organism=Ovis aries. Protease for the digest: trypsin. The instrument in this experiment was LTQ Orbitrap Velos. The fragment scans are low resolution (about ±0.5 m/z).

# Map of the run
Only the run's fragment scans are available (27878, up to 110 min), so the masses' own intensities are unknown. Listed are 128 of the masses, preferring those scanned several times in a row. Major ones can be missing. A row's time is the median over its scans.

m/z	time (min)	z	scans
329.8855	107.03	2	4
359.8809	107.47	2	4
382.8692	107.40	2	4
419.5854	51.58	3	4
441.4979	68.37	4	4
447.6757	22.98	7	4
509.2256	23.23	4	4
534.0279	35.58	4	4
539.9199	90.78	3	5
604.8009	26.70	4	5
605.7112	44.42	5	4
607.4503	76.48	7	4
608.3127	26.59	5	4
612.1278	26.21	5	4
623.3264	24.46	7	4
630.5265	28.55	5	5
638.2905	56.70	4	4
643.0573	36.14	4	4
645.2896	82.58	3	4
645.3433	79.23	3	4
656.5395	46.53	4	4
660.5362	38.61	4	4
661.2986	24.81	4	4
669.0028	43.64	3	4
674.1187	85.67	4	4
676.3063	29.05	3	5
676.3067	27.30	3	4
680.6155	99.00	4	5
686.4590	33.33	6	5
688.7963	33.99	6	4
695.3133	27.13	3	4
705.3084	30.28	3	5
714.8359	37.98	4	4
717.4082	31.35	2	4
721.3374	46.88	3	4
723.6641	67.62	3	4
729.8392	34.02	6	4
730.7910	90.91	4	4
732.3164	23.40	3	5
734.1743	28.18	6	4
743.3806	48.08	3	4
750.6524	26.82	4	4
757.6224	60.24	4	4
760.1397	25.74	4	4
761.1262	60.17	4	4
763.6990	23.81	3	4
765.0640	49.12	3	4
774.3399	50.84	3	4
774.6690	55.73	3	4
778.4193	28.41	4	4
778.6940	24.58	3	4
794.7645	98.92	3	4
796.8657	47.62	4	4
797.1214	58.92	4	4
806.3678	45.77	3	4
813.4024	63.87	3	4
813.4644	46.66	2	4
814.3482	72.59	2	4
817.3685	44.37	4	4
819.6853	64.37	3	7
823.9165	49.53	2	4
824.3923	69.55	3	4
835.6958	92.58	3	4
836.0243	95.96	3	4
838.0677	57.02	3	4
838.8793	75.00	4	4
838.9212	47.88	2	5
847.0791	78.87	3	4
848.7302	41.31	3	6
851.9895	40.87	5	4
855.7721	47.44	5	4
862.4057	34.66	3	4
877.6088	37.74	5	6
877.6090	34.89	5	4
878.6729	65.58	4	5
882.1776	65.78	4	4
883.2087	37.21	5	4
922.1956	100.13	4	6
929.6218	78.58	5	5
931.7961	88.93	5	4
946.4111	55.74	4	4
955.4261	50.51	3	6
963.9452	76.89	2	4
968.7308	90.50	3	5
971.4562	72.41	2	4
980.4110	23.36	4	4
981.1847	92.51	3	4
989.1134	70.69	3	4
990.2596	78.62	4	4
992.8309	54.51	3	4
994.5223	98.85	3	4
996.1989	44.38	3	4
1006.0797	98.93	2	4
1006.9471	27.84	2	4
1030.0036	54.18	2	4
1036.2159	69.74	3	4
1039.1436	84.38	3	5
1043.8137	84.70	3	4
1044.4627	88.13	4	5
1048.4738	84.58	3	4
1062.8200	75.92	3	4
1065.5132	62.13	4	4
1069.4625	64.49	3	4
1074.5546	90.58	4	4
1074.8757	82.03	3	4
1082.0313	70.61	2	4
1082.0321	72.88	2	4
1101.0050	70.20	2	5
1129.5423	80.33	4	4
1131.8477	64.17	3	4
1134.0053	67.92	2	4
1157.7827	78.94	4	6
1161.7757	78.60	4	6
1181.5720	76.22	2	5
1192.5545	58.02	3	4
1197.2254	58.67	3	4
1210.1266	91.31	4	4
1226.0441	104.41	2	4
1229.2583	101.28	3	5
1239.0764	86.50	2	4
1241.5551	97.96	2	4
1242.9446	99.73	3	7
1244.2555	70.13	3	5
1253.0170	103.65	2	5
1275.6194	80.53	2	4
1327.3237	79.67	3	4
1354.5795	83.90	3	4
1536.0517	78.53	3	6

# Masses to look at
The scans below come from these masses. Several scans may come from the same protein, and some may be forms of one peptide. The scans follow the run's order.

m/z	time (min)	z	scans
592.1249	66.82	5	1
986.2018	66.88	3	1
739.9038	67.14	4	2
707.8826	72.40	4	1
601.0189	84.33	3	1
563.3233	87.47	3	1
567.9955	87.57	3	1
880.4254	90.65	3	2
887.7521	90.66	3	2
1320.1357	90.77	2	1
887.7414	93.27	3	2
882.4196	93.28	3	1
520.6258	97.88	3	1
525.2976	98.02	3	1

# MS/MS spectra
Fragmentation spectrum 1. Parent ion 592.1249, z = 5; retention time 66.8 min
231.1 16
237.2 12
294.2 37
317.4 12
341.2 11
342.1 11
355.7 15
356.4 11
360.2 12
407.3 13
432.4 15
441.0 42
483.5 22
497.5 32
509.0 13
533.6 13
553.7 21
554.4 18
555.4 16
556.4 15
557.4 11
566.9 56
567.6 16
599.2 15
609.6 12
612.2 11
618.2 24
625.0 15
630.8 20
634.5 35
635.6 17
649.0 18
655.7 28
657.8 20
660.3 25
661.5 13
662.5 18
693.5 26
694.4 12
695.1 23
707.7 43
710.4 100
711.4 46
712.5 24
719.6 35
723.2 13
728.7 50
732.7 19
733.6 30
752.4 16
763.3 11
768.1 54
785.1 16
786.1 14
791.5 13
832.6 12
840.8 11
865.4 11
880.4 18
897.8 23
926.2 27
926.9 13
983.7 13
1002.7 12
Best match: KGEEEHLGILGPQLHADVGDKVNIIFK
Conf.: secure
Protein: Ceruloplasmin (CP, Q9XT27)
Assignments:
231.1 16 ?
237.2 12 ?
294.2 37 y(2)
317.4 12 ?
341.2 11 ?
342.1 11 ?
355.7 15 ?
356.4 11 ?
360.2 12 ?
407.3 13 y(3)
432.4 15 ?
441.0 42 b(8)++
483.5 22 ?
497.5 32 b(9)++
509.0 13 ?
533.6 13 ?
553.7 21 ?
554.4 18 ?
555.4 16 ?
556.4 15 ?
557.4 11 ?
566.9 56 ?
567.6 16 ?
599.2 15 ?
609.6 12 ?
612.2 11 ?
618.2 24 ?
625.0 15 ?
630.8 20 ?
634.5 35 y(5)
635.6 17 y(5) isotope
649.0 18 ?
655.7 28 ?
657.8 20 ?
660.3 25 ?
661.5 13 ?
662.5 18 ?
693.5 26 ?
694.4 12 ?
695.1 23 b(13)++
707.7 43 ?
710.4 100 b(6)
711.4 46 b(6) isotope
712.5 24 ?
719.6 35 ?
723.2 13 ?
728.7 50 y(13)++
732.7 19 ?
733.6 30 y(6)
752.4 16 ?
763.3 11 ?
768.1 54 ?
785.1 16 y(14)++
786.1 14 ?
791.5 13 ?
832.6 12 ?
840.8 11 ?
865.4 11 ?
880.4 18 b(8)
897.8 23 y(16)++
926.2 27 y(17)++
926.9 13 ?
983.7 13 ?
1002.7 12 ?

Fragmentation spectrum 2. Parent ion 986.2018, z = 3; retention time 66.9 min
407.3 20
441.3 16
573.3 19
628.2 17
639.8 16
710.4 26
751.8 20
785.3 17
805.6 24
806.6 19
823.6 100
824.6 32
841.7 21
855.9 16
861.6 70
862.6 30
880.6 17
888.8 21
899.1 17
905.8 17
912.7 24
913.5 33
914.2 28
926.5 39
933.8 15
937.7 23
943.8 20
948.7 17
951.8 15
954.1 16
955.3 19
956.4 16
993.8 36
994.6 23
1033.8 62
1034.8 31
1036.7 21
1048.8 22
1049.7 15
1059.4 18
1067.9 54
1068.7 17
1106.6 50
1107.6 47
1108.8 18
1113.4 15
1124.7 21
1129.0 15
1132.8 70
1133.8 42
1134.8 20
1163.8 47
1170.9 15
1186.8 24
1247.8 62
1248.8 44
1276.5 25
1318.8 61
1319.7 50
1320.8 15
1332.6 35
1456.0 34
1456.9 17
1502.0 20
Same neutral mass as scan 1, in a different charge state and at about the same time. Recurring here: that scan's b(6), b(8), y(3), y(14)++ and y(17)++.
Best match: KGEEEHLGILGPQLHADVGDKVNIIFK
Conf.: secure
Protein: Ceruloplasmin (CP, Q9XT27)
Assignments:
407.3 20 y(3)
441.3 16 ?
573.3 19 b(5)
628.2 17 ?
639.8 16 ?
710.4 26 b(6)
751.8 20 b(14)++
785.3 17 y(14)++
805.6 24 b(7)-H2O
806.6 19 ?
823.6 100 b(7)
824.6 32 b(7) isotope
841.7 21 ?
855.9 16 b(16)++
861.6 70 y(7)
862.6 30 y(7) isotope
880.6 17 b(8)
888.8 21 b(25)+++ or y(16)-H2O++
899.1 17 ?
905.8 17 ?
912.7 24 ?
913.5 33 ?
914.2 28 ?
926.5 39 y(17)++
933.8 15 ?
937.7 23 ?
943.8 20 y(26)+++
948.7 17 ?
951.8 15 ?
954.1 16 ?
955.3 19 ?
956.4 16 ?
993.8 36 b(9)
994.6 23 b(9) isotope
1033.8 62 y(9)
1034.8 31 y(9) isotope
1036.7 21 ?
1048.8 22 b(20)++
1049.7 15 ?
1059.4 18 ?
1067.9 54 y(20)++
1068.7 17 ?
1106.6 50 b(10)
1107.6 47 ?
1108.8 18 ?
1113.4 15 ?
1124.7 21 ?
1129.0 15 ?
1132.8 70 y(10)
1133.8 42 y(10) isotope
1134.8 20 ?
1163.8 47 b(11)
1170.9 15 ?
1186.8 24 ?
1247.8 62 y(11)
1248.8 44 y(11) isotope
1276.5 25 ?
1318.8 61 y(12)
1319.7 50 y(12) isotope
1320.8 15 ?
1332.6 35 b(25)++
1456.0 34 y(13)
1456.9 17 y(13) isotope
1502.0 20 b(14)

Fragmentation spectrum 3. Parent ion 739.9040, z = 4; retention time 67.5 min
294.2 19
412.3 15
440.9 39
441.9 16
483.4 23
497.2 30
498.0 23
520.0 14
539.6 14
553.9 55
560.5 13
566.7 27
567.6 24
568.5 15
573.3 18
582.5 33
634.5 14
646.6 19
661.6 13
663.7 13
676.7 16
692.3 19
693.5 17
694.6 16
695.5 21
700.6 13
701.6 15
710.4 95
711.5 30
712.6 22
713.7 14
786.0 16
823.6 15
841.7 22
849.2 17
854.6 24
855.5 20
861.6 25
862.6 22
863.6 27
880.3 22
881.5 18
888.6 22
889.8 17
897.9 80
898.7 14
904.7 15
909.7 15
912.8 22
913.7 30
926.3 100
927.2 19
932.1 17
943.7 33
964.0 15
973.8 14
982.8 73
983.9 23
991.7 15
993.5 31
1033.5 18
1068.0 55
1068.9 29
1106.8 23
The same neutral mass as scan 1, at another charge. The peaks in common include that scan's b(6), b(8), b(8)++, b(9)++, y(2), y(5), y(16)++ and y(17)++.
Best match: KGEEEHLGILGPQLHADVGDKVNIIFK
Conf.: secure
Protein: Ceruloplasmin (CP, Q9XT27)
Assignments:
294.2 19 y(2)
412.3 15 b(7)++
440.9 39 b(8)++
441.9 16 ?
483.4 23 ?
497.2 30 b(9)++
498.0 23 ?
520.0 14 ?
539.6 14 ?
553.9 55 b(10)++
560.5 13 ?
566.7 27 ?
567.6 24 ?
568.5 15 ?
573.3 18 b(5)
582.5 33 b(11)++
634.5 14 y(5)
646.6 19 ?
661.6 13 ?
663.7 13 ?
676.7 16 ?
692.3 19 b(6)-H2O
693.5 17 ?
694.6 16 ?
695.5 21 ?
700.6 13 ?
701.6 15 ?
710.4 95 b(6)
711.5 30 b(6) isotope
712.6 22 ?
713.7 14 ?
786.0 16 ?
823.6 15 b(7)
841.7 22 ?
849.2 17 y(15)++
854.6 24 ?
855.5 20 ?
861.6 25 y(7)
862.6 22 ?
863.6 27 ?
880.3 22 b(8)
881.5 18 ?
888.6 22 ?
889.8 17 ?
897.9 80 y(16)++
898.7 14 ?
904.7 15 ?
909.7 15 ?
912.8 22 ?
913.7 30 ?
926.3 100 y(17)++
927.2 19 ?
932.1 17 ?
943.7 33 y(26)+++
964.0 15 ?
973.8 14 ?
982.8 73 y(18)++
983.9 23 ?
991.7 15 ?
993.5 31 b(9)
1033.5 18 y(9)
1068.0 55 y(20)++
1068.9 29 ?
1106.8 23 b(10)

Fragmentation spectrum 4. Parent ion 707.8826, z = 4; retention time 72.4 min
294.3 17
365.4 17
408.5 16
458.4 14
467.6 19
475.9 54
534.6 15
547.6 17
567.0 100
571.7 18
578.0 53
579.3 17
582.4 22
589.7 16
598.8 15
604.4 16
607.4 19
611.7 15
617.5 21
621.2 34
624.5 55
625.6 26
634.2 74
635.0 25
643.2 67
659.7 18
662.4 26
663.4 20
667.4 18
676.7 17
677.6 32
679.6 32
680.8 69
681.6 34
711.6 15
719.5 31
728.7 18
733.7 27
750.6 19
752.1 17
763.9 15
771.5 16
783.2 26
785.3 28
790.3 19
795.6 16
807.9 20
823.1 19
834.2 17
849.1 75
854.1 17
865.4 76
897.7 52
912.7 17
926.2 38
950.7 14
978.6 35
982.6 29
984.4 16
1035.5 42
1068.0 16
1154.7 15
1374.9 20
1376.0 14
Relative to scan 2, this peptide measures about 128.08 Da lighter. The peaks in common include that scan's y(14)++, y(17)++ and y(20)++. Moved by the same mass, divided by the ion's charge: scan 2's b(6) to 582.4 (b(5) here), b(9) to 865.4 (b(8) here), b(10) to 978.6 (b(9) here), b(11) to 1035.5 (b(10) here), b(20)++ to 984.4 (b(19)++ here).
Best match: GEEEHLGILGPQLHADVGDKVNIIFK
Conf.: probable
Protein: Ceruloplasmin (CP, Q9XT27)
Assignments:
294.3 17 y(2)
365.4 17 ?
408.5 16 ?
458.4 14 ?
467.6 19 ?
475.9 54 ?
534.6 15 ?
547.6 17 ?
567.0 100 b(11)++ or y(10)++
571.7 18 ?
578.0 53 ?
579.3 17 ?
582.4 22 b(5)
589.7 16 ?
598.8 15 ?
604.4 16 ?
607.4 19 ?
611.7 15 ?
617.5 21 ?
621.2 34 ?
624.5 55 y(11)++
625.6 26 ?
634.2 74 y(5)
635.0 25 ?
643.2 67 ?
659.7 18 ?
662.4 26 ?
663.4 20 ?
667.4 18 ?
676.7 17 ?
677.6 32 ?
679.6 32 ?
680.8 69 ?
681.6 34 ?
711.6 15 ?
719.5 31 ?
728.7 18 y(13)++
733.7 27 y(6)
750.6 19 ?
752.1 17 ?
763.9 15 ?
771.5 16 ?
783.2 26 ?
785.3 28 y(14)++
790.3 19 ?
795.6 16 ?
807.9 20 ?
823.1 19 ?
834.2 17 ?
849.1 75 y(15)++ or b(16)++
854.1 17 ?
865.4 76 b(8)
897.7 52 y(16)++
912.7 17 ?
926.2 38 y(17)++
950.7 14 ?
978.6 35 b(9)
982.6 29 y(18)++
984.4 16 b(19)++
1035.5 42 b(10)
1068.0 16 y(20)++
1154.7 15 ?
1374.9 20 ?
1376.0 14 ?

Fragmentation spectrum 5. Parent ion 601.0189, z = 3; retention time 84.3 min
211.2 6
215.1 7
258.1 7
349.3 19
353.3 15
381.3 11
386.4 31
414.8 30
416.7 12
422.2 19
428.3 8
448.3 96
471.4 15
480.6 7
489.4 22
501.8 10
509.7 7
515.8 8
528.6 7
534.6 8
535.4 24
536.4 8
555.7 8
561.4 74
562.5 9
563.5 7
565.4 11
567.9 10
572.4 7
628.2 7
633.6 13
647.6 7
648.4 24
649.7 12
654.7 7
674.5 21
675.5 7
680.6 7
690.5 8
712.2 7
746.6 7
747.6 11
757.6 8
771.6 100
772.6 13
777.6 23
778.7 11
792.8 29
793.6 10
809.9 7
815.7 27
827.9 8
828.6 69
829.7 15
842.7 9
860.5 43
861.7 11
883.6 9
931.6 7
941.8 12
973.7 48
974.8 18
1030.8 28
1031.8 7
Best match: VKDLFSGLIGPLIVC[+71.0371]R
Conf.: favoured
Protein: Ceruloplasmin (CP, Q9XT27), if the peptide is right
Assignments:
211.2 6 b(2)-NH3
215.1 7 ?
258.1 7 ?
349.3 19 y(2)
353.3 15 ?
381.3 11 ?
386.4 31 y(6)++
414.8 30 y(7)++
416.7 12 ?
422.2 19 ?
428.3 8 ?
448.3 96 y(3)
471.4 15 y(8)++
480.6 7 ?
489.4 22 ?
501.8 10 ?
509.7 7 ?
515.8 8 b(10)++
528.6 7 ?
534.6 8 ?
535.4 24 ?
536.4 8 ?
555.7 8 ?
561.4 74 y(4)
562.5 9 y(4) isotope
563.5 7 ?
565.4 11 ?
567.9 10 ?
572.4 7 ?
628.2 7 ?
633.6 13 ?
647.6 7 ?
648.4 24 ?
649.7 12 ?
654.7 7 ?
674.5 21 y(5)
675.5 7 y(5) isotope
680.6 7 ?
690.5 8 b(6)
712.2 7 ?
746.6 7 ?
747.6 11 b(7)
757.6 8 ?
771.6 100 y(6)
772.6 13 y(6) isotope
777.6 23 ?
778.7 11 ?
792.8 29 ?
793.6 10 ?
809.9 7 ?
815.7 27 ?
827.9 8 ?
828.6 69 y(7)
829.7 15 y(7) isotope
842.7 9 ?
860.5 43 b(8)
861.7 11 ?
883.6 9 ?
931.6 7 ?
941.8 12 y(8)
973.7 48 b(9)
974.8 18 b(9) isotope
1030.8 28 b(10)
1031.8 7 b(10) isotope

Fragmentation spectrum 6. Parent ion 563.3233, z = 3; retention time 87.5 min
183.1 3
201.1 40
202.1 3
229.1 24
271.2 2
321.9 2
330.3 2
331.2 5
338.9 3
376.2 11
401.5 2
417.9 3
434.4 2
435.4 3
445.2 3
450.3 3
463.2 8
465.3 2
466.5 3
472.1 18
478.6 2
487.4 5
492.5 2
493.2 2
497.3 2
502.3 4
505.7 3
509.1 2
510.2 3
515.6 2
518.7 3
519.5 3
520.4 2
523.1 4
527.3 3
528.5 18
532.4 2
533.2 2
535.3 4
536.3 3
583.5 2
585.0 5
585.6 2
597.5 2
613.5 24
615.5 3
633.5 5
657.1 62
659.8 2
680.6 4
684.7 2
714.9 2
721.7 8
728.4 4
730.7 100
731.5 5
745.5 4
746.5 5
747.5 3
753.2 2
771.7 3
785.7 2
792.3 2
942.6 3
Best match: DLFSGLIGPLIVC[+57.0215]RK
Conf.: secure
Protein: Ceruloplasmin (CP, Q9XT27)
Assignments:
183.1 3 ?
201.1 40 a(2)
202.1 3 ?
229.1 24 b(2)
271.2 2 ?
321.9 2 ?
330.3 2 ?
331.2 5 ?
338.9 3 ?
376.2 11 b(3)
401.5 2 ?
417.9 3 ?
434.4 2 ?
435.4 3 ?
445.2 3 ?
450.3 3 ?
463.2 8 b(4) or y(3)
465.3 2 ?
466.5 3 ?
472.1 18 y(8)++
478.6 2 ?
487.4 5 ?
492.5 2 ?
493.2 2 ?
497.3 2 ?
502.3 4 ?
505.7 3 ?
509.1 2 ?
510.2 3 ?
515.6 2 ?
518.7 3 ?
519.5 3 ?
520.4 2 ?
523.1 4 ?
527.3 3 ?
528.5 18 y(9)++
532.4 2 ?
533.2 2 ?
535.3 4 ?
536.3 3 ?
583.5 2 ?
585.0 5 y(10)++
585.6 2 ?
597.5 2 ?
613.5 24 y(11)++ or b(12)++
615.5 3 ?
633.5 5 b(6)
657.1 62 y(12)++
659.8 2 ?
680.6 4 ?
684.7 2 ?
714.9 2 ?
721.7 8 y(13)-H2O++
728.4 4 b(7)-H2O
730.7 100 y(13)++
731.5 5 ?
745.5 4 ?
746.5 5 b(7)
747.5 3 b(7) isotope
753.2 2 ?
771.7 3 ?
785.7 2 ?
792.3 2 ?
942.6 3 y(8)

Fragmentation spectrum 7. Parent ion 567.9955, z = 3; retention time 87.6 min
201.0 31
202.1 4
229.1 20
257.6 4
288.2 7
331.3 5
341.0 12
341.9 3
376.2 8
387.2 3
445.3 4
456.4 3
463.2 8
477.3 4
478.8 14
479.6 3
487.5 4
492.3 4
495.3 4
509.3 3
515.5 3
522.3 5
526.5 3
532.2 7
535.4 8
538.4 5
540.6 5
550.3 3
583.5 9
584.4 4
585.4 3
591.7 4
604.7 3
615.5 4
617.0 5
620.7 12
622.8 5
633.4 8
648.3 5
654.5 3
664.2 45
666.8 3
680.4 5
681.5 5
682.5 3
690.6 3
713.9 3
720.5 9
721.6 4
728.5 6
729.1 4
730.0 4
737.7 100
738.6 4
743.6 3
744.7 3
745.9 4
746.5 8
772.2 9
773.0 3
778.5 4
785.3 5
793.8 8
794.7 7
Against scan 6, the neutral mass is about 14.02 Da heavier. Shared peaks include that scan's b(2), b(3), b(6) and b(7). Shifted by that mass, divided by the ion's charge: scan 6's y(8)++ to 478.8, y(9)++ to 535.4, y(12)++ to 664.2, y(13)++ to 737.7.
Best match: DLFSGLIGPLIVC[+71.0371]RK
Conf.: favoured
Protein: Ceruloplasmin (CP, Q9XT27), if the peptide is right
Assignments:
201.0 31 a(2)
202.1 4 ?
229.1 20 b(2)
257.6 4 ?
288.2 7 ?
331.3 5 ?
341.0 12 ?
341.9 3 ?
376.2 8 b(3)
387.2 3 ?
445.3 4 ?
456.4 3 ?
463.2 8 b(4)
477.3 4 y(3)
478.8 14 y(8)++
479.6 3 ?
487.5 4 ?
492.3 4 ?
495.3 4 ?
509.3 3 ?
515.5 3 ?
522.3 5 ?
526.5 3 ?
532.2 7 ?
535.4 8 y(9)++
538.4 5 ?
540.6 5 ?
550.3 3 ?
583.5 9 ?
584.4 4 ?
585.4 3 ?
591.7 4 ?
604.7 3 ?
615.5 4 ?
617.0 5 ?
620.7 12 y(11)++
622.8 5 ?
633.4 8 b(6)
648.3 5 ?
654.5 3 ?
664.2 45 y(12)++
666.8 3 ?
680.4 5 ?
681.5 5 ?
682.5 3 ?
690.6 3 ?
713.9 3 ?
720.5 9 ?
721.6 4 ?
728.5 6 ?
729.1 4 ?
730.0 4 ?
737.7 100 y(13)++
738.6 4 ?
743.6 3 ?
744.7 3 ?
745.9 4 ?
746.5 8 b(7)
772.2 9 ?
773.0 3 ?
778.5 4 ?
785.3 5 ?
793.8 8 y(14)++
794.7 7 ?

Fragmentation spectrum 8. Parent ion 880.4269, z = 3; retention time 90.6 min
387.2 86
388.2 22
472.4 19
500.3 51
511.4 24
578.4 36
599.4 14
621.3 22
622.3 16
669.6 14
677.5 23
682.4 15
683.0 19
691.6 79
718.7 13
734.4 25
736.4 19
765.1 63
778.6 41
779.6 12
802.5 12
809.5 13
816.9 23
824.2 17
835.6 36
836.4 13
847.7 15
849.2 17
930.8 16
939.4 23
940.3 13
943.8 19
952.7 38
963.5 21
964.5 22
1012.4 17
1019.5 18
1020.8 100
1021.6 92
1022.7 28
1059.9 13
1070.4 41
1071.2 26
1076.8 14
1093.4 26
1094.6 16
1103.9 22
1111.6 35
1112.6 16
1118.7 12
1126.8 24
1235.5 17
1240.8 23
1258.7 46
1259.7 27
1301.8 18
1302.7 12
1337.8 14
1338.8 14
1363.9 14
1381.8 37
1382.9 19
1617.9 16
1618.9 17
Best match: GIYTSDVFDLFPGTYQTLEM[+15.9949]TPK
Conf.: probable
Protein: Ceruloplasmin (CP, Q9XT27)
Assignments:
387.2 86 ?
388.2 22 ?
472.4 19 ?
500.3 51 ?
511.4 24 ?
578.4 36 ?
599.4 14 ?
621.3 22 y(5)
622.3 16 ?
669.6 14 b(12)-H2O++
677.5 23 ?
682.4 15 y(12)-H2O++
683.0 19 ?
691.6 79 y(12)++
718.7 13 ?
734.4 25 y(6)
736.4 19 b(7)
765.1 63 y(13)++
778.6 41 ?
779.6 12 ?
802.5 12 ?
809.5 13 ?
816.9 23 ?
824.2 17 ?
835.6 36 y(7)
836.4 13 y(7) isotope
847.7 15 ?
849.2 17 ?
930.8 16 ?
939.4 23 ?
940.3 13 ?
943.8 19 ?
952.7 38 y(16)++
963.5 21 y(8)
964.5 22 ?
1012.4 17 ?
1019.5 18 ?
1020.8 100 ?
1021.6 92 ?
1022.7 28 ?
1059.9 13 y(18)++
1070.4 41 ?
1071.2 26 ?
1076.8 14 ?
1093.4 26 ?
1094.6 16 ?
1103.9 22 ?
1111.6 35 b(10)
1112.6 16 b(10) isotope
1118.7 12 ?
1126.8 24 ?
1235.5 17 y(21)++
1240.8 23 ?
1258.7 46 b(11)
1259.7 27 b(11) isotope
1301.8 18 ?
1302.7 12 ?
1337.8 14 ?
1338.8 14 ?
1363.9 14 ?
1381.8 37 y(12)
1382.9 19 y(12) isotope
1617.9 16 ?
1618.9 17 ?

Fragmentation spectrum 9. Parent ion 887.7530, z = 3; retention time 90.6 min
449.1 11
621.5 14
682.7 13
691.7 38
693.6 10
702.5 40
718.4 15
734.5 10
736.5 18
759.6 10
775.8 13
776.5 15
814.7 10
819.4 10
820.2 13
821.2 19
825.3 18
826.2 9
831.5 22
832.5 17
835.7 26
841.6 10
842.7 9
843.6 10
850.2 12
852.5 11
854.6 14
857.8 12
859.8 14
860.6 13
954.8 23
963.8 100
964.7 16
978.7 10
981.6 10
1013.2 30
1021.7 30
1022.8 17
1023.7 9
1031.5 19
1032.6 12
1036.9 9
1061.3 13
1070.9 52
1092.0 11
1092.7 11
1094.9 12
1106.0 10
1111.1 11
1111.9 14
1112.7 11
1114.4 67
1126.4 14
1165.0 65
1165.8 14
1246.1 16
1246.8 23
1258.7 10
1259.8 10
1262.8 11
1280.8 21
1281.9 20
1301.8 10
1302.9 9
Best match: no peptide assigned

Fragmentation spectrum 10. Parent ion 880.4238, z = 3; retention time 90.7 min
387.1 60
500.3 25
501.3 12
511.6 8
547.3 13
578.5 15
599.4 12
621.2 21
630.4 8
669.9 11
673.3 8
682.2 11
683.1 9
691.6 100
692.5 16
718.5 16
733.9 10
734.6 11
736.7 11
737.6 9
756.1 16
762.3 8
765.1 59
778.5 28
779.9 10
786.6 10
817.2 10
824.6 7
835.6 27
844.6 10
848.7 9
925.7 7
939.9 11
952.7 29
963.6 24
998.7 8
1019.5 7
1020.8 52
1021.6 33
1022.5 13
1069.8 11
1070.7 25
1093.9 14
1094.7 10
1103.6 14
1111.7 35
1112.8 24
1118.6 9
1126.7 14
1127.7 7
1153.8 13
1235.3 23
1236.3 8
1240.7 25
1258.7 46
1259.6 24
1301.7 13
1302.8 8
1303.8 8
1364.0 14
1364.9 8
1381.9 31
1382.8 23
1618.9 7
The same precursor as scan 8 and at about the same time. Shared peaks include scan 8's y(6), y(7), y(8), y(12), y(12)++, y(13)++, y(16)++ and y(21)++.
Best match: GIYTSDVFDLFPGTYQTLEM[+15.9949]TPK
Conf.: secure
Protein: Ceruloplasmin (CP, Q9XT27)
Assignments:
387.1 60 ?
500.3 25 ?
501.3 12 ?
511.6 8 ?
547.3 13 ?
578.5 15 ?
599.4 12 ?
621.2 21 y(5) or b(11)-H2O++
630.4 8 ?
669.9 11 ?
673.3 8 ?
682.2 11 ?
683.1 9 ?
691.6 100 y(12)++
692.5 16 ?
718.5 16 b(7)-H2O
733.9 10 ?
734.6 11 y(6)
736.7 11 b(7)
737.6 9 ?
756.1 16 y(13)-H2O++
762.3 8 ?
765.1 59 y(13)++
778.5 28 ?
779.9 10 ?
786.6 10 ?
817.2 10 ?
824.6 7 ?
835.6 27 y(7)
844.6 10 ?
848.7 9 ?
925.7 7 ?
939.9 11 ?
952.7 29 y(16)++
963.6 24 y(8)
998.7 8 b(9)
1019.5 7 ?
1020.8 52 ?
1021.6 33 ?
1022.5 13 ?
1069.8 11 ?
1070.7 25 ?
1093.9 14 ?
1094.7 10 ?
1103.6 14 ?
1111.7 35 b(10)
1112.8 24 b(10) isotope
1118.6 9 ?
1126.7 14 y(9)
1127.7 7 y(9) isotope
1153.8 13 y(20)++
1235.3 23 y(21)++
1236.3 8 ?
1240.7 25 b(11)-H2O
1258.7 46 b(11)
1259.6 24 b(11) isotope
1301.7 13 ?
1302.8 8 ?
1303.8 8 ?
1364.0 14 ?
1364.9 8 ?
1381.9 31 y(12)
1382.8 23 y(12) isotope
1618.9 7 ?

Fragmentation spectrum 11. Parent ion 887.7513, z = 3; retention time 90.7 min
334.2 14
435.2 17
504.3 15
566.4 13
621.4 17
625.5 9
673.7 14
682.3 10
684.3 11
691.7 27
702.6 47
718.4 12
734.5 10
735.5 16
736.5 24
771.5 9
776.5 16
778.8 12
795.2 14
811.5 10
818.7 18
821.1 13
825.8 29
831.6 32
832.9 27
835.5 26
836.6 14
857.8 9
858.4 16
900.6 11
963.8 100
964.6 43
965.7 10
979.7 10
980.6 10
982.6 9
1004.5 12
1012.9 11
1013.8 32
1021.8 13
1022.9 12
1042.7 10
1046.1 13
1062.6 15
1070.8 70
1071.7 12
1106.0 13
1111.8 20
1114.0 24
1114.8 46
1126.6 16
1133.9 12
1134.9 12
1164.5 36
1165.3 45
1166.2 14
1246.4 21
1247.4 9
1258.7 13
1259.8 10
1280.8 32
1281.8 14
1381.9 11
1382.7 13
Compared with scan 8, this peptide measures about 21.97 Da heavier. The peaks in common include scan 8's b(7), y(5), y(6), y(7), y(12) and y(12)++. Moved by the same mass, divided by the ion's charge: scan 8's b(11) to 1280.8, y(18)++ to 1070.8, y(21)++ to 1246.4.
Best match: GIYTSDVFDLFPGTYQTLEM[+15.9949]TPK, carrying a sodium ion in place of a proton (+21.982 Da) at an undetermined site
Conf.: probable
Protein: Ceruloplasmin (CP, Q9XT27)
Assignments:
334.2 14 b(3)
435.2 17 b(4)
504.3 15 b(5)-H2O
566.4 13 ?
621.4 17 y(5)
625.5 9 ?
673.7 14 ?
682.3 10 ?
684.3 11 ?
691.7 27 y(12)++
702.6 47 ?
718.4 12 ?
734.5 10 y(6)
735.5 16 ?
736.5 24 b(7)
771.5 9 ?
776.5 16 ?
778.8 12 ?
795.2 14 ?
811.5 10 ?
818.7 18 ?
821.1 13 ?
825.8 29 ?
831.6 32 ?
832.9 27 ?
835.5 26 y(7)
836.6 14 y(7) isotope
857.8 9 ?
858.4 16 ?
900.6 11 ?
963.8 100 y(16)++ or y(8)
964.6 43 ?
965.7 10 ?
979.7 10 ?
980.6 10 ?
982.6 9 ?
1004.5 12 ?
1012.9 11 ?
1013.8 32 ?
1021.8 13 ?
1022.9 12 ?
1042.7 10 ?
1046.1 13 ?
1062.6 15 ?
1070.8 70 y(18)++
1071.7 12 ?
1106.0 13 ?
1111.8 20 ?
1114.0 24 y(19)++
1114.8 46 ?
1126.6 16 y(9)
1133.9 12 ?
1134.9 12 ?
1164.5 36 y(20)++
1165.3 45 ?
1166.2 14 ?
1246.4 21 y(21)++
1247.4 9 ?
1258.7 13 ?
1259.8 10 ?
1280.8 32 b(11)
1281.8 14 b(11) isotope
1381.9 11 y(12)
1382.7 13 ?

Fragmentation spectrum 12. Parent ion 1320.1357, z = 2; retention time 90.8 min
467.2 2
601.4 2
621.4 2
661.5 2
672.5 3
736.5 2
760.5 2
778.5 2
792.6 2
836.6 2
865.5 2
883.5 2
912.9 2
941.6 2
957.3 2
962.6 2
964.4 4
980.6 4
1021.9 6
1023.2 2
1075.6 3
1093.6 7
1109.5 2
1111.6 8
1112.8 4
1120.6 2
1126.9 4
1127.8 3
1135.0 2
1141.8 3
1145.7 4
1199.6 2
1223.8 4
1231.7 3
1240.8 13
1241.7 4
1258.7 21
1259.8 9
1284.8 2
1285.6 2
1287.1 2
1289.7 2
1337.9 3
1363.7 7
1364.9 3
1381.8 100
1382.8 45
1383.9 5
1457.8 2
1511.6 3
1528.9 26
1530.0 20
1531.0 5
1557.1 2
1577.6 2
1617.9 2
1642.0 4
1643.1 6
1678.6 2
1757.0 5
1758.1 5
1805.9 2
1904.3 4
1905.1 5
The same neutral mass as scan 8, at another charge and at about the same time. Recurring here: that scan's b(7), b(10), b(11), y(5) and y(12).
Best match: GIYTSDVFDLFPGTYQTLEM[+15.9949]TPK
Conf.: probable
Protein: Ceruloplasmin (CP, Q9XT27)
Assignments:
467.2 2 ?
601.4 2 ?
621.4 2 y(5)
661.5 2 ?
672.5 3 ?
736.5 2 b(7)
760.5 2 ?
778.5 2 ?
792.6 2 ?
836.6 2 ?
865.5 2 b(8)-H2O
883.5 2 b(8)
912.9 2 ?
941.6 2 ?
957.3 2 ?
962.6 2 ?
964.4 4 ?
980.6 4 b(9)-H2O
1021.9 6 ?
1023.2 2 ?
1075.6 3 ?
1093.6 7 b(10)-H2O
1109.5 2 y(9)-NH3
1111.6 8 b(10)
1112.8 4 b(10) isotope
1120.6 2 ?
1126.9 4 y(9)
1127.8 3 ?
1135.0 2 ?
1141.8 3 ?
1145.7 4 ?
1199.6 2 ?
1223.8 4 ?
1231.7 3 ?
1240.8 13 b(11)-H2O
1241.7 4 b(11)-H2O isotope
1258.7 21 b(11)
1259.8 9 b(11) isotope
1284.8 2 y(11)
1285.6 2 ?
1287.1 2 ?
1289.7 2 ?
1337.9 3 b(12)-H2O
1363.7 7 y(12)-H2O
1364.9 3 ?
1381.8 100 y(12)
1382.8 45 y(12) isotope
1383.9 5 ?
1457.8 2 ?
1511.6 3 ?
1528.9 26 y(13)
1530.0 20 y(13) isotope
1531.0 5 ?
1557.1 2 ?
1577.6 2 ?
1617.9 2 ?
1642.0 4 y(14)
1643.1 6 ?
1678.6 2 ?
1757.0 5 y(15)
1758.1 5 y(15) isotope
1805.9 2 ?
1904.3 4 ?
1905.1 5 ?

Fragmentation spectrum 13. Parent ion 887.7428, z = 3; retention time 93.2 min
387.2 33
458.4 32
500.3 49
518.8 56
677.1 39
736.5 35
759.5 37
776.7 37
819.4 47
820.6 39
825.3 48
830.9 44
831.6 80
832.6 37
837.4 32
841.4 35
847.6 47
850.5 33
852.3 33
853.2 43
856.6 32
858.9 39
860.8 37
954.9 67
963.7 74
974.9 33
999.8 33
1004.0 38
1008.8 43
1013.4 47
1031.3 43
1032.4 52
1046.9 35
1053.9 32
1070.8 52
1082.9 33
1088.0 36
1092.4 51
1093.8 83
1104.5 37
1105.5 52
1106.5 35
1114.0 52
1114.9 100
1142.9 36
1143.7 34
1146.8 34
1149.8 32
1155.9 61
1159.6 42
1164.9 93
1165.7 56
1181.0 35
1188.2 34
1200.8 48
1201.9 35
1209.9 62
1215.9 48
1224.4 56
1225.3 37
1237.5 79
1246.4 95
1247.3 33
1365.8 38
Best match: GIYTSDVFDLFPGTYQTLEMTPK + a calcium ion in place of two protons (+37.947 Da) (site open)
Conf.: uncertain
Protein: Ceruloplasmin (CP, Q9XT27), if the peptide is right
Assignments:
387.2 33 ?
458.4 32 ?
500.3 49 ?
518.8 56 ?
677.1 39 ?
736.5 35 ?
759.5 37 ?
776.7 37 b(14)++
819.4 47 y(7)
820.6 39 ?
825.3 48 ?
830.9 44 ?
831.6 80 ?
832.6 37 ?
837.4 32 ?
841.4 35 ?
847.6 47 ?
850.5 33 ?
852.3 33 ?
853.2 43 ?
856.6 32 ?
858.9 39 ?
860.8 37 ?
954.9 67 ?
963.7 74 ?
974.9 33 ?
999.8 33 ?
1004.0 38 ?
1008.8 43 ?
1013.4 47 y(17)++
1031.3 43 ?
1032.4 52 ?
1046.9 35 ?
1053.9 32 ?
1070.8 52 y(18)++
1082.9 33 ?
1088.0 36 ?
1092.4 51 ?
1093.8 83 b(19)++
1104.5 37 ?
1105.5 52 ?
1106.5 35 ?
1114.0 52 y(19)++
1114.9 100 ?
1142.9 36 ?
1143.7 34 ?
1146.8 34 ?
1149.8 32 ?
1155.9 61 ?
1159.6 42 ?
1164.9 93 y(20)++
1165.7 56 ?
1181.0 35 ?
1188.2 34 ?
1200.8 48 ?
1201.9 35 ?
1209.9 62 ?
1215.9 48 ?
1224.4 56 ?
1225.3 37 ?
1237.5 79 ?
1246.4 95 y(21)++
1247.3 33 ?
1365.8 38 y(12)

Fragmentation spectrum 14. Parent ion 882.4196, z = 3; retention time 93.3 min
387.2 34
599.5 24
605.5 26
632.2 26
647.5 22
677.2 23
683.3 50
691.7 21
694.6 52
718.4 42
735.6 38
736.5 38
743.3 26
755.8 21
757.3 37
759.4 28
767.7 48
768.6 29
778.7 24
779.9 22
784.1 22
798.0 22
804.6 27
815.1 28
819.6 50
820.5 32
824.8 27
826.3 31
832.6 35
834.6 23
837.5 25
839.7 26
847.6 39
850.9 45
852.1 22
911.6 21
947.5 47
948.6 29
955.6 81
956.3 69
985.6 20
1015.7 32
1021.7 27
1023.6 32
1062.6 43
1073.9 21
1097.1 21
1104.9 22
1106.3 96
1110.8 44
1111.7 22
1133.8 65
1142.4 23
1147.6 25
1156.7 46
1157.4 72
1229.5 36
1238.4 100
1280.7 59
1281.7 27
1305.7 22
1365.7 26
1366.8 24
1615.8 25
Compared with scan 11, the neutral mass is about 16.00 Da lighter. The peaks in common include scan 11's b(11). Shifted by that mass, divided by the ion's charge: scan 11's y(5) to 605.5, y(7) to 819.6, y(9) to 1110.8, y(12) to 1365.7, y(12)++ to 683.3.
Best match: GIYTSDVFDLFPGTYQTLEMTPK with a sodium ion in place of a proton (+21.982 Da) (unlocalised)
Conf.: probable
Protein: Ceruloplasmin (CP, Q9XT27)
Assignments:
387.2 34 ?
599.5 24 ?
605.5 26 y(5)
632.2 26 b(11)-H2O++
647.5 22 ?
677.2 23 ?
683.3 50 y(12)++
691.7 21 ?
694.6 52 ?
718.4 42 ?
735.6 38 ?
736.5 38 ?
743.3 26 ?
755.8 21 ?
757.3 37 y(13)++
759.4 28 b(14)-H2O++
767.7 48 ?
768.6 29 ?
778.7 24 ?
779.9 22 ?
784.1 22 ?
798.0 22 ?
804.6 27 y(14)-H2O++
815.1 28 ?
819.6 50 y(7)
820.5 32 y(7) isotope
824.8 27 ?
826.3 31 ?
832.6 35 ?
834.6 23 ?
837.5 25 ?
839.7 26 ?
847.6 39 ?
850.9 45 ?
852.1 22 ?
911.6 21 ?
947.5 47 y(8)
948.6 29 y(8) isotope
955.6 81 y(16)++
956.3 69 ?
985.6 20 ?
1015.7 32 ?
1021.7 27 ?
1023.6 32 ?
1062.6 43 y(18)++
1073.9 21 ?
1097.1 21 y(19)-H2O++
1104.9 22 ?
1106.3 96 y(19)++
1110.8 44 y(9)
1111.7 22 y(9) isotope
1133.8 65 b(10)
1142.4 23 b(20)-H2O++
1147.6 25 y(20)-H2O++
1156.7 46 y(20)++
1157.4 72 ?
1229.5 36 ?
1238.4 100 y(21)++
1280.7 59 b(11)
1281.7 27 b(11) isotope
1305.7 22 ?
1365.7 26 y(12)
1366.8 24 y(12) isotope
1615.8 25 ?

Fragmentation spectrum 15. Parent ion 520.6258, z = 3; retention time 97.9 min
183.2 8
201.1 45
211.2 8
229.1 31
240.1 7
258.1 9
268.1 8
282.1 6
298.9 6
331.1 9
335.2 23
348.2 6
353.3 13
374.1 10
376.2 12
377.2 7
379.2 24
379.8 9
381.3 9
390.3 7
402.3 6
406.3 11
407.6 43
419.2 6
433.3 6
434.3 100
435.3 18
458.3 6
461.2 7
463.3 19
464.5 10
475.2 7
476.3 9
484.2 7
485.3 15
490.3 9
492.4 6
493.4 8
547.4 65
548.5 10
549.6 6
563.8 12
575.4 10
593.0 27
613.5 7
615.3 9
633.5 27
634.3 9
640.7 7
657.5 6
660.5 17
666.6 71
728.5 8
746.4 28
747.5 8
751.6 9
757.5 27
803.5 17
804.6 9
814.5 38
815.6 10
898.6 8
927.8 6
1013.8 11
Compared with scan 6, the neutral mass is about 128.09 Da lighter. Recurring here: scan 6's b(2), b(3), b(6) and b(7). Moved by the same mass, divided by the ion's charge: scan 6's y(8) to 814.5 (y(7) here), y(8)++ to 407.6 (y(7)++ here), y(12)++ to 593.0 (y(11)++ here), y(13)++ to 666.6 (y(12)++ here).
Best match: DLFSGLIGPLIVC[+57.0215]R
Conf.: secure
Protein: Ceruloplasmin (CP, Q9XT27)
Assignments:
183.2 8 ?
201.1 45 a(2)
211.2 8 b(2)-H2O
229.1 31 b(2)
240.1 7 ?
258.1 9 ?
268.1 8 ?
282.1 6 ?
298.9 6 ?
331.1 9 ?
335.2 23 y(2)
348.2 6 a(3)
353.3 13 ?
374.1 10 ?
376.2 12 b(3)
377.2 7 ?
379.2 24 ?
379.8 9 ?
381.3 9 ?
390.3 7 ?
402.3 6 b(8)++
406.3 11 ?
407.6 43 y(7)++
419.2 6 ?
433.3 6 ?
434.3 100 y(3)
435.3 18 ?
458.3 6 ?
461.2 7 ?
463.3 19 b(4)
464.5 10 ?
475.2 7 ?
476.3 9 ?
484.2 7 ?
485.3 15 ?
490.3 9 ?
492.4 6 ?
493.4 8 ?
547.4 65 y(4)
548.5 10 y(4) isotope
549.6 6 ?
563.8 12 ?
575.4 10 ?
593.0 27 y(11)++
613.5 7 b(12)++
615.3 9 ?
633.5 27 b(6)
634.3 9 b(6) isotope
640.7 7 ?
657.5 6 y(12)-H2O++
660.5 17 y(5)
666.6 71 y(12)++
728.5 8 b(7)-H2O
746.4 28 b(7)
747.5 8 b(7) isotope
751.6 9 ?
757.5 27 y(6)
803.5 17 b(8)
804.6 9 b(8) isotope
814.5 38 y(7)
815.6 10 y(7) isotope
898.6 8 ?
927.8 6 ?
1013.8 11 ?

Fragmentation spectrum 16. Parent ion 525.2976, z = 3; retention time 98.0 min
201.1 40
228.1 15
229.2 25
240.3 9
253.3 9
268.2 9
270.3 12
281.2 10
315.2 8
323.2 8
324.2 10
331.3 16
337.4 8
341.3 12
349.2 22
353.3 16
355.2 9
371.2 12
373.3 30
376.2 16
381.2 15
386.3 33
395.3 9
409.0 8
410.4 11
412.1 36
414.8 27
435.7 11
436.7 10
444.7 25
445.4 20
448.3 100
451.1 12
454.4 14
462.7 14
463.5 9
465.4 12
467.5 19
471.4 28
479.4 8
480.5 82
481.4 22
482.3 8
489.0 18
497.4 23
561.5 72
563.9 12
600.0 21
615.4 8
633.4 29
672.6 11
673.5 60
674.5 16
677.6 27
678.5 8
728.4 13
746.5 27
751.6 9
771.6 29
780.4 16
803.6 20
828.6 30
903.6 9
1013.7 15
Compared with scan 15, this peptide measures about 14.02 Da heavier. Recurring here: scan 15's b(2), b(3), b(6), b(7) and b(8). Moved by the same mass: scan 15's y(2) to 349.2, y(3) to 448.3, y(4) to 561.5, y(5) to 674.5, y(6) to 771.6.
Best match: DLFSGLIGPLIVC[+71.0371]R
Conf.: favoured
Protein: Ceruloplasmin (CP, Q9XT27), if the peptide is right
Assignments:
201.1 40 ?
228.1 15 ?
229.2 25 b(2)
240.3 9 ?
253.3 9 ?
268.2 9 ?
270.3 12 ?
281.2 10 ?
315.2 8 ?
323.2 8 ?
324.2 10 ?
331.3 16 y(2)-H2O
337.4 8 ?
341.3 12 ?
349.2 22 y(2)
353.3 16 ?
355.2 9 ?
371.2 12 ?
373.3 30 ?
376.2 16 b(3)
381.2 15 ?
386.3 33 y(6)++
395.3 9 ?
409.0 8 ?
410.4 11 ?
412.1 36 ?
414.8 27 y(7)++
435.7 11 ?
436.7 10 ?
444.7 25 ?
445.4 20 ?
448.3 100 y(3)
451.1 12 b(9)++
454.4 14 ?
462.7 14 ?
463.5 9 ?
465.4 12 ?
467.5 19 ?
471.4 28 y(8)++
479.4 8 ?
480.5 82 ?
481.4 22 ?
482.3 8 ?
489.0 18 ?
497.4 23 ?
561.5 72 y(4)
563.9 12 b(11)++
600.0 21 y(11)++
615.4 8 b(6)-H2O
633.4 29 b(6)
672.6 11 ?
673.5 60 y(12)++
674.5 16 y(5)
677.6 27 ?
678.5 8 ?
728.4 13 ?
746.5 27 b(7)
751.6 9 ?
771.6 29 y(6)
780.4 16 ?
803.6 20 b(8)
828.6 30 y(7)
903.6 9 ?
1013.7 15 b(10)

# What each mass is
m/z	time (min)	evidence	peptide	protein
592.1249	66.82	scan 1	KGEEEHLGILGPQLHADVGDKVNIIFK	CP
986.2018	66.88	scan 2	KGEEEHLGILGPQLHADVGDKVNIIFK	CP
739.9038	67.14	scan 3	KGEEEHLGILGPQLHADVGDKVNIIFK	CP
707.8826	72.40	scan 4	GEEEHLGILGPQLHADVGDKVNIIFK	CP
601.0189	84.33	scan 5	VKDLFSGLIGPLIVC[+71.0371]R (uncertain)	CP, if the peptide is right
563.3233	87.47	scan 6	DLFSGLIGPLIVC[+57.0215]RK	CP
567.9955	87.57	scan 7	DLFSGLIGPLIVC[+71.0371]RK (uncertain)	CP, if the peptide is right
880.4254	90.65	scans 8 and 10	GIYTSDVFDLFPGTYQTLEM[+15.9949]TPK	CP
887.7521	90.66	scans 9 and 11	GIYTSDVFDLFPGTYQTLEM[+15.9949]TPK and a sodium ion in place of a proton (+21.982 Da), position not fixed by the fragments	CP
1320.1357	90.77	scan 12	GIYTSDVFDLFPGTYQTLEM[+15.9949]TPK	CP
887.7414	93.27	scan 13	GIYTSDVFDLFPGTYQTLEMTPK + a calcium ion in place of two protons (+37.947 Da) (site open) (only a guess)	CP, if the peptide is right
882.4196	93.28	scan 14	GIYTSDVFDLFPGTYQTLEMTPK and a sodium ion in place of a proton (+21.982 Da), position not fixed by the fragments	CP
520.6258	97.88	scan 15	DLFSGLIGPLIVC[+57.0215]R	CP
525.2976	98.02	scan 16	DLFSGLIGPLIVC[+71.0371]R (uncertain)	CP, if the peptide is right

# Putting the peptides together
- Scans 1, 2, 3, 4, 6, 8, 10, 11, 12, 14 and 15: 5 peptides of Ceruloplasmin (CP, Q9XT27). These scans cover residues 793-819, 882-896 and 992-1014 of its 1048 residues. Scans 5, 7, 13 and 16 may belong here too.